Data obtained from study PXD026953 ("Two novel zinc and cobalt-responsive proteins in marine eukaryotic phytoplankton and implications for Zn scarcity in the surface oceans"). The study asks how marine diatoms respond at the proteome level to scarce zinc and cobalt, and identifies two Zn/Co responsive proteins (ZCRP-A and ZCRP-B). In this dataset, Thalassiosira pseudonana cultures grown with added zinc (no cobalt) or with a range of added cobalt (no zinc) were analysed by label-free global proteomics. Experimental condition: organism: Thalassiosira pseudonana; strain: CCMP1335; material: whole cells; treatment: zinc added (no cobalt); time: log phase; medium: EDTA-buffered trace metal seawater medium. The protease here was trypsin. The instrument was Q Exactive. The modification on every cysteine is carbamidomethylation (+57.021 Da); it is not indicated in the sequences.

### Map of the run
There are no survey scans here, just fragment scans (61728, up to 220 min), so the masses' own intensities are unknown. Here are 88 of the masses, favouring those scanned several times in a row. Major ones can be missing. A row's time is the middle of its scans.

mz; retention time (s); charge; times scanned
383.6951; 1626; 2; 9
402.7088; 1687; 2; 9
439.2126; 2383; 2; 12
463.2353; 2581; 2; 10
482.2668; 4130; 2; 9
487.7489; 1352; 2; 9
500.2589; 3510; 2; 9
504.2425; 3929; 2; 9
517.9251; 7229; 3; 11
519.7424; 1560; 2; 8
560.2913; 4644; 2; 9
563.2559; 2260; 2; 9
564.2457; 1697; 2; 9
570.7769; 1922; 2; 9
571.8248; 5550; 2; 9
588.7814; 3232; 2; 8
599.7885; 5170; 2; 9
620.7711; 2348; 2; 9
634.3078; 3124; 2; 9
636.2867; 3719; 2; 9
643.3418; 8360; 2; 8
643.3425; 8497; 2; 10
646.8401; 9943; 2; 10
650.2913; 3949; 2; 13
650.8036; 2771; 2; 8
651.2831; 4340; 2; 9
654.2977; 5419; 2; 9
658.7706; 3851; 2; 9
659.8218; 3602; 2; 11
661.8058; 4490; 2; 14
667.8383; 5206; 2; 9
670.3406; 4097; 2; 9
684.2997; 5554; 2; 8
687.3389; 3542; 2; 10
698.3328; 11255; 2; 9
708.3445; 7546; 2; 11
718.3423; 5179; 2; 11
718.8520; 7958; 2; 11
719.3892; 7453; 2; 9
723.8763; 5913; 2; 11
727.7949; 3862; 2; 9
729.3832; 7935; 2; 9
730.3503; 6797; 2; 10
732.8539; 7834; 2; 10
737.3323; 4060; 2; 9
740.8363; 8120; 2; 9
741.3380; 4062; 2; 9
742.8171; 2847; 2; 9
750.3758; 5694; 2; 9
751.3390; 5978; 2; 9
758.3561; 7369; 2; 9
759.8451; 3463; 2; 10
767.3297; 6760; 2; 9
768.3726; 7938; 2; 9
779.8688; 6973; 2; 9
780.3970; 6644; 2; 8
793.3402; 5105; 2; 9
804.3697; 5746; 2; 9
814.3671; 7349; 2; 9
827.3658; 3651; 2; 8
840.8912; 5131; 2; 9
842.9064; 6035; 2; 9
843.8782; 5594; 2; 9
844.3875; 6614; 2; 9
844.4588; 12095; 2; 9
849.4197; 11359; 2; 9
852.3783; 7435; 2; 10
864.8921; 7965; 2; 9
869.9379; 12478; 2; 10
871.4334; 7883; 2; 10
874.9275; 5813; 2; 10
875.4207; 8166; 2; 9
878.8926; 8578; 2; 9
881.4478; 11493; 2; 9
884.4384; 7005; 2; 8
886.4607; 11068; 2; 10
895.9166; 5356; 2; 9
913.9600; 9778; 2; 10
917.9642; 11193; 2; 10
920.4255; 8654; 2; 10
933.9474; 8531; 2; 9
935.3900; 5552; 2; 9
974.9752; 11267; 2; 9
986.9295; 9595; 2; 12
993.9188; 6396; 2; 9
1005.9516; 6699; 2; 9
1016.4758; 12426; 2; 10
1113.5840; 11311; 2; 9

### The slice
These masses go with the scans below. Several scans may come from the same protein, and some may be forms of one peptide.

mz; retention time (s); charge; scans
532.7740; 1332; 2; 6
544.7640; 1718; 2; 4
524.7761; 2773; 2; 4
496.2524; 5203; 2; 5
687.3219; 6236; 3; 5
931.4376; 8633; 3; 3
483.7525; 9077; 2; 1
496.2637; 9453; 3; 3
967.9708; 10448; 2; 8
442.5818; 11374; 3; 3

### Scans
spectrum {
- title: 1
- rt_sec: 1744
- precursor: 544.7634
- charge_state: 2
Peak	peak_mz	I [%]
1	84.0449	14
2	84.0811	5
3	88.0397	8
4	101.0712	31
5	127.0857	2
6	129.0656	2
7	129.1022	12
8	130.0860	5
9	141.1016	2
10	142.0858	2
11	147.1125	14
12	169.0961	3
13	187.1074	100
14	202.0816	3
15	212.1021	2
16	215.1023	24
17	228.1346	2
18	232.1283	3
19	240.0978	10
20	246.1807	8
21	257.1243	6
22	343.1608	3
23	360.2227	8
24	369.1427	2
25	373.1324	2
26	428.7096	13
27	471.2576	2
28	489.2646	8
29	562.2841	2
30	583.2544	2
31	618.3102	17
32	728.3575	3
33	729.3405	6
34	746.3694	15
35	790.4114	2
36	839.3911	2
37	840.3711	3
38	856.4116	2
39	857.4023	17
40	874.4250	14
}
Proposed peptides: {"DVQQEENVK": "high, 99%"}
Protein: Solute-binding protein family 5 domain-containing protein (THAPSDRAFT_bd938, B8LEL7, Thalassiosira pseudonana)
Assignments:
- 84.0449: imm. E-H2O
- 84.0811: imm. K-NH3
- 88.0397: a1
- 101.0712: imm. Q
- 129.1022: y1-H2O
- 130.0860: y1-NH3
- 147.1125: y1
- 187.1074: a2
- 215.1023: b2
- 228.1346: int. VQ
- 246.1807: y2
- 257.1243: int. QQ
- 343.1608: b3
- 360.2227: y3
- 373.1324: int. EEN
- 428.7096: y7-H2O 2+
- 471.2576: y4-H2O
- 489.2646: y4
- 618.3102: y5
- 728.3575: y6-H2O
- 729.3405: y6-NH3
- 746.3694: y6
- 856.4116: y7-H2O
- 857.4023: y7-NH3
- 874.4250: y7

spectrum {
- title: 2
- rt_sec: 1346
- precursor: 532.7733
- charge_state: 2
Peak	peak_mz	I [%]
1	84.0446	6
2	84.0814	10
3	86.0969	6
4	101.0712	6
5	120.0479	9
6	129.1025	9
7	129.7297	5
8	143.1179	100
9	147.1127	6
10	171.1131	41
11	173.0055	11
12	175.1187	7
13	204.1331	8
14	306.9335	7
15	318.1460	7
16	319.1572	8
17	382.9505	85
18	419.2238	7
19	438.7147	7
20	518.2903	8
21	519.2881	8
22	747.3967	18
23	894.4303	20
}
Proposed peptides: {"AVM(ox)TQVTNGK": "high, 99%"}
Protein: Cytochrome c-553 (THAPSDRAFT_35934, B8C6L5, Thalassiosira pseudonana)
Assignments:
- 84.0446: imm. Q-NH3
- 84.0814: imm. K-NH3
- 101.0712: imm. Q
- 129.1025: y1-H2O
- 143.1179: a2
- 147.1127: y1
- 171.1131: b2
- 204.1331: y2
- 318.1460: b3
- 419.2238: y4
- 438.7147: y8-H2O 2+
- 518.2903: y5
- 747.3967: y7
- 894.4303: y8

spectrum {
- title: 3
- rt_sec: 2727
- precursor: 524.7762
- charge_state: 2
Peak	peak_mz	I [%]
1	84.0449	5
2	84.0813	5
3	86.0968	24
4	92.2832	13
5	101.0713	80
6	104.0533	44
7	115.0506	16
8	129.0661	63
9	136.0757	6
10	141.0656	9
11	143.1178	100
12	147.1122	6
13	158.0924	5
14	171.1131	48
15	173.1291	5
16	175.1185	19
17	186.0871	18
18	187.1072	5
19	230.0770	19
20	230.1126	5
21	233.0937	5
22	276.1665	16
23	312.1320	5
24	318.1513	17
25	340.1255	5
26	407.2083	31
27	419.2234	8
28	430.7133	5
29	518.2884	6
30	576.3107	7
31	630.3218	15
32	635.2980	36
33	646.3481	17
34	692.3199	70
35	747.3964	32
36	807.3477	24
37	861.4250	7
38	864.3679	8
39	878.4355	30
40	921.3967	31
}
Against scan 2, the neutral mass is about 15.99 Da lighter. Shared peaks include that scan's b2, y1, y4, y5 and y7. Moved by the same mass: that scan's y8 to 878.4355.
Proposed peptides: {"AVMTQVTNGK": "high, 99%"}
Protein: Cytochrome c-553 (THAPSDRAFT_35934, B8C6L5, Thalassiosira pseudonana)
Assignments:
- 84.0449: imm. Q-NH3
- 84.0813: imm. K-NH3
- 101.0713: imm. Q
- 104.0533: imm. M
- 143.1178: a2
- 147.1122: y1
- 171.1131: b2
- 187.1072: y2-NH3
- 419.2234: y4
- 430.7133: y8-H2O 2+
- 518.2884: y5
- 630.3218: b6
- 646.3481: y6
- 747.3964: y7
- 878.4355: y8
Looks chimeric with: GAGGDGPMMTR (2+, m/z 525.23): b2 129.0661, y1 175.1185, b3 186.0871, y2 276.1665, y3 407.2083, y5 635.2980, y6 692.3199, y7 807.3477, y8 864.3679

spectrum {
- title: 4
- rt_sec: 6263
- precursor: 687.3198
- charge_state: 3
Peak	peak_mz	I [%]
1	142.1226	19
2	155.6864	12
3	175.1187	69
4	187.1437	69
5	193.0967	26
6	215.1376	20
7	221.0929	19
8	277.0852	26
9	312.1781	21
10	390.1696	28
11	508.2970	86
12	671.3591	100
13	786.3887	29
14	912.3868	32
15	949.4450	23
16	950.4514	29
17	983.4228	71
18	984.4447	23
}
Proposed peptides: {"LTGYEAGYQQYDYPVHR": "fairly high, 90%"}
Protein: Solute-binding protein family 5 domain-containing protein (THAPSDRAFT_bd938, B8LEL7, Thalassiosira pseudonana)
Assignments:
- 175.1187: y1
- 187.1437: a2
- 193.0967: int. GY-CO
- 215.1376: b2
- 221.0929: int. GY
- 312.1781: y2
- 508.2970: y4
- 671.3591: y5
- 786.3887: y6
- 949.4450: y7

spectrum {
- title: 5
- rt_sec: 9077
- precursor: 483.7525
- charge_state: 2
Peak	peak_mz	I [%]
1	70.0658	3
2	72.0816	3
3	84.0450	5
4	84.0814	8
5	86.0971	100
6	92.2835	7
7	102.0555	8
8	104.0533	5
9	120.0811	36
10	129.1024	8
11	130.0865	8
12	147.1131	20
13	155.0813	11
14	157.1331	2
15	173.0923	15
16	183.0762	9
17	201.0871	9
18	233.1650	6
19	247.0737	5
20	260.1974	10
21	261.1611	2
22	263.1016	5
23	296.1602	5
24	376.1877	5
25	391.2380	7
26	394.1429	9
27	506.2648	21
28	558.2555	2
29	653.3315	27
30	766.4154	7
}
Proposed peptides: {"EALFDMIK": "high, 99%"}
Protein: Solute-binding protein family 5 domain-containing protein (THAPSDRAFT_bd938, B8LEL7, Thalassiosira pseudonana)
Assignments:
- 84.0450: imm. E-H2O
- 84.0814: imm. K-NH3
- 86.0971: imm. L/I
- 102.0555: a1
- 104.0533: imm. M
- 120.0811: imm. F
- 129.1024: y1-H2O
- 130.0865: y1-NH3
- 147.1131: y1
- 173.0923: a2
- 183.0762: b2-H2O
- 201.0871: b2
- 233.1650: int. LF-CO
- 247.0737: int. DM
- 260.1974: y2
- 261.1611: int. LF
- 263.1016: int. FD
- 296.1602: b3-H2O
- 376.1877: int. LFD
- 391.2380: y3
- 394.1429: int. FDM
- 506.2648: y4
- 558.2555: b5-H2O
- 653.3315: y5
- 766.4154: y6

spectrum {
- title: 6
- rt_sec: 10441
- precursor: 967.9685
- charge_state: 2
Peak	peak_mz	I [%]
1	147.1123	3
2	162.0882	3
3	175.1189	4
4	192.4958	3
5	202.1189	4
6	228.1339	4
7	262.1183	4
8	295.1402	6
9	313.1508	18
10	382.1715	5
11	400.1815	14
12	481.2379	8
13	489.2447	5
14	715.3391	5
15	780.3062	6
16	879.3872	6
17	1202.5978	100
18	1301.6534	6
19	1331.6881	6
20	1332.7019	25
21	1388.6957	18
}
Proposed peptides: {"FSPSQSVPLIVSCGWDR": "fairly high, 90%"}
Protein: Guanine nucleotide binding protein beta subunit-like protein (THAPSDRAFT_26063, B8BQ72, Thalassiosira pseudonana)
Assignments:
- 175.1189: y1
- 295.1402: int. PSQ-H2O
- 313.1508: int. PSQ
- 400.1815: int. SPSQ
- 715.3391: b7-H2O
- 780.3062: y6
- 1202.5978: y10
- 1301.6534: y11
- 1388.6957: y12

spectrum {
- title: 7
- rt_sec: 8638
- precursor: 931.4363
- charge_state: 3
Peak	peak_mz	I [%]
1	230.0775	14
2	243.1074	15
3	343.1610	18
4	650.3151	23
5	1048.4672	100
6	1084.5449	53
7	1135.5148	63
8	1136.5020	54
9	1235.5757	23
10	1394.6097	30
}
Proposed peptides: {"NDLIGHTGYLNTVCVSPDGSLCASGGK": "fairly high, 90%"}
Protein: Guanine nucleotide binding protein beta subunit-like protein (THAPSDRAFT_26063, B8BQ72, Thalassiosira pseudonana)
Assignments:
- 230.0775: b2
- 343.1610: b3
- 650.3151: b6
- 1048.4672: y11
- 1084.5449: b10
- 1135.5148: y12
- 1394.6097: y14

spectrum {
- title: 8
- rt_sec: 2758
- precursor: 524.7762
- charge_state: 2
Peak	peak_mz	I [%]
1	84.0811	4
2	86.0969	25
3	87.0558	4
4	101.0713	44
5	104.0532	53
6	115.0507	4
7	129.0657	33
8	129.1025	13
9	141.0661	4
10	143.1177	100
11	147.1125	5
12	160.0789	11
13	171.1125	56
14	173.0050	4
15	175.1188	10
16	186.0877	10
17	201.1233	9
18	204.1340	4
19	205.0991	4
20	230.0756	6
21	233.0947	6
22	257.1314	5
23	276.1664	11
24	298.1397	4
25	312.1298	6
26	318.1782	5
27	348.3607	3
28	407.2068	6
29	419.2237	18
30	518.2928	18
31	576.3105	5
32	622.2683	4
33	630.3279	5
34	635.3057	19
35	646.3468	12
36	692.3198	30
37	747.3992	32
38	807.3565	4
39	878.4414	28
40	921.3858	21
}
Same precursor as scan 3. Shared peaks include that scan's b2, b6, y1, y4, y5, y6, y7 and y8.
Proposed peptides: {"AVMTQVTNGK": "high, 99%"}
Protein: Cytochrome c-553 (THAPSDRAFT_35934, B8C6L5, Thalassiosira pseudonana)
Assignments:
- 84.0811: imm. K-NH3
- 87.0558: imm. N
- 101.0713: imm. Q
- 104.0532: imm. M
- 129.1025: y1-H2O
- 143.1177: a2
- 147.1125: y1
- 171.1125: b2
- 201.1233: int. VT
- 204.1340: y2
- 205.0991: int. MT-CO
- 233.0947: int. MT
- 318.1782: y3
- 419.2237: y4
- 518.2928: y5
- 630.3279: b6
- 646.3468: y6
- 747.3992: y7
- 878.4414: y8
Looks chimeric with: GAGGDGPMMTR (2+, m/z 525.23): b2 129.0657, y1 175.1188, b3 186.0877, y2 276.1664, y3 407.2068, y6 692.3198, y9 921.3858

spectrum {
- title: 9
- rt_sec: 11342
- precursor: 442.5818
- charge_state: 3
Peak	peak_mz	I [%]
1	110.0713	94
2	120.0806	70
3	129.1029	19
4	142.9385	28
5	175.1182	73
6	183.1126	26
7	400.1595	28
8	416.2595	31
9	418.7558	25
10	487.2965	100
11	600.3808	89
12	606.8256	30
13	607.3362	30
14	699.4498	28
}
Proposed peptides: {"LNFDHVLAGALR": "high, 99%"}
Protein: Solute-binding protein family 5 domain-containing protein (THAPSDRAFT_bd938, B8LEL7, Thalassiosira pseudonana)
Assignments:
- 110.0713: imm. H
- 120.0806: imm. F
- 175.1182: y1
- 400.1595: int. FDH
- 416.2595: y4
- 418.7558: y8 2+
- 487.2965: y5
- 600.3808: y6
- 606.8256: y11 2+
- 699.4498: y7

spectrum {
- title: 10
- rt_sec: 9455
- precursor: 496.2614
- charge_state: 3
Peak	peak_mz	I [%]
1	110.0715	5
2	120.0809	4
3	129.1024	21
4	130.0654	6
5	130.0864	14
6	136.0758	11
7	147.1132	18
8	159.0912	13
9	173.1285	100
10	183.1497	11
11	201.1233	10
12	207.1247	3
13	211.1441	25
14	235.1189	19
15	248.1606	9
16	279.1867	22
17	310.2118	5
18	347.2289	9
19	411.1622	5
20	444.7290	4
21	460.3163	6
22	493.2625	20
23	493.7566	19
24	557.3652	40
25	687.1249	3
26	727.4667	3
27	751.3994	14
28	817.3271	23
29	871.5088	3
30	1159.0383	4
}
Proposed peptides: {"DTHGWYGIPLVTK": "high, 99%"}
Protein: Solute-binding protein family 5 domain-containing protein (THAPSDRAFT_bd938, B8LEL7, Thalassiosira pseudonana)
Assignments:
- 110.0715: imm. H
- 129.1024: y1-H2O
- 130.0864: y1-NH3
- 136.0758: imm. Y
- 147.1132: y1
- 159.0912: imm. W
- 248.1606: y2
- 279.1867: y5 2+
- 310.2118: int. PLV
- 347.2289: y3
- 411.1622: b4
- 460.3163: y4
- 557.3652: y5
- 727.4667: y7
- 817.3271: b7

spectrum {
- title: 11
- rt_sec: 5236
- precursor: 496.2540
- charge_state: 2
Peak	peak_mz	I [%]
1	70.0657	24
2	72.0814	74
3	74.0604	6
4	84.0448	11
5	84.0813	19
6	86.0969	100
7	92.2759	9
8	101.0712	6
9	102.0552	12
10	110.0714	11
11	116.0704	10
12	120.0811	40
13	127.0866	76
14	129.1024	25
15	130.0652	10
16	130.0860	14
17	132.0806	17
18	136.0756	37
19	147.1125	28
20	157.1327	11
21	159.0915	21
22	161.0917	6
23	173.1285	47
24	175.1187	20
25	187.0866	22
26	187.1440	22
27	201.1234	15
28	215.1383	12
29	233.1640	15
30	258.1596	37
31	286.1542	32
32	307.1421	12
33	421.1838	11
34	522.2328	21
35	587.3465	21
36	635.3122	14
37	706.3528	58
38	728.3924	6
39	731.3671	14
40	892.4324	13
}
Proposed peptides: {"VWALTNCK": "high, 99%"}
Protein: Guanine nucleotide binding protein beta subunit-like protein (THAPSDRAFT_26063, B8BQ72, Thalassiosira pseudonana)
Assignments:
- 72.0814: imm. V
- 74.0604: imm. T
- 84.0813: imm. K-NH3
- 86.0969: imm. L/I
- 129.1024: y1-H2O
- 130.0860: y1-NH3
- 147.1125: y1
- 159.0915: imm. W
- 187.1440: int. LT-CO
- 215.1383: int. LT
- 258.1596: a2
- 286.1542: b2
- 307.1421: y2
- 421.1838: y3
- 522.2328: y4
- 635.3122: y5
- 706.3528: y6
- 892.4324: y7

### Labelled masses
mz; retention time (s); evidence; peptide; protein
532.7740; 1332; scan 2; AVM(ox)TQVTNGK; Cytochrome c-553 (B8C6L5)
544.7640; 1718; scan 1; DVQQEENVK; Solute-binding protein family 5 domain-containing protein (B8LEL7)
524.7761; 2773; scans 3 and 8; AVMTQVTNGK; Cytochrome c-553 (B8C6L5)
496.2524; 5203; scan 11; VWALTNCK; Guanine nucleotide binding protein beta subunit-like protein (B8BQ72)
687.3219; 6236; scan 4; LTGYEAGYQQYDYPVHR; Solute-binding protein family 5 domain-containing protein (B8LEL7)
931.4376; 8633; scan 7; NDLIGHTGYLNTVCVSPDGSLCASGGK; Guanine nucleotide binding protein beta subunit-like protein (B8BQ72)
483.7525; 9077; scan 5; EALFDMIK; Solute-binding protein family 5 domain-containing protein (B8LEL7)
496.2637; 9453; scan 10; DTHGWYGIPLVTK; Solute-binding protein family 5 domain-containing protein (B8LEL7)
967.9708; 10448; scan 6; FSPSQSVPLIVSCGWDR; Guanine nucleotide binding protein beta subunit-like protein (B8BQ72)
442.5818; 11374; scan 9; LNFDHVLAGALR; Solute-binding protein family 5 domain-containing protein (B8LEL7)

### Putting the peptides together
- Scans 1, 4, 5, 9 and 10: 5 peptides of Solute-binding protein family 5 domain-containing protein (THAPSDRAFT_bd938, B8LEL7, Thalassiosira pseudonana). These scans cover residues 130-146, 181-197 and 296-320 of its 624 residues.
- Scans 6, 7 and 11: 3 peptides of Guanine nucleotide binding protein beta subunit-like protein (THAPSDRAFT_26063, B8BQ72, Thalassiosira pseudonana). These scans cover residues 162-178, 182-189 and 192-218 of its 326 residues.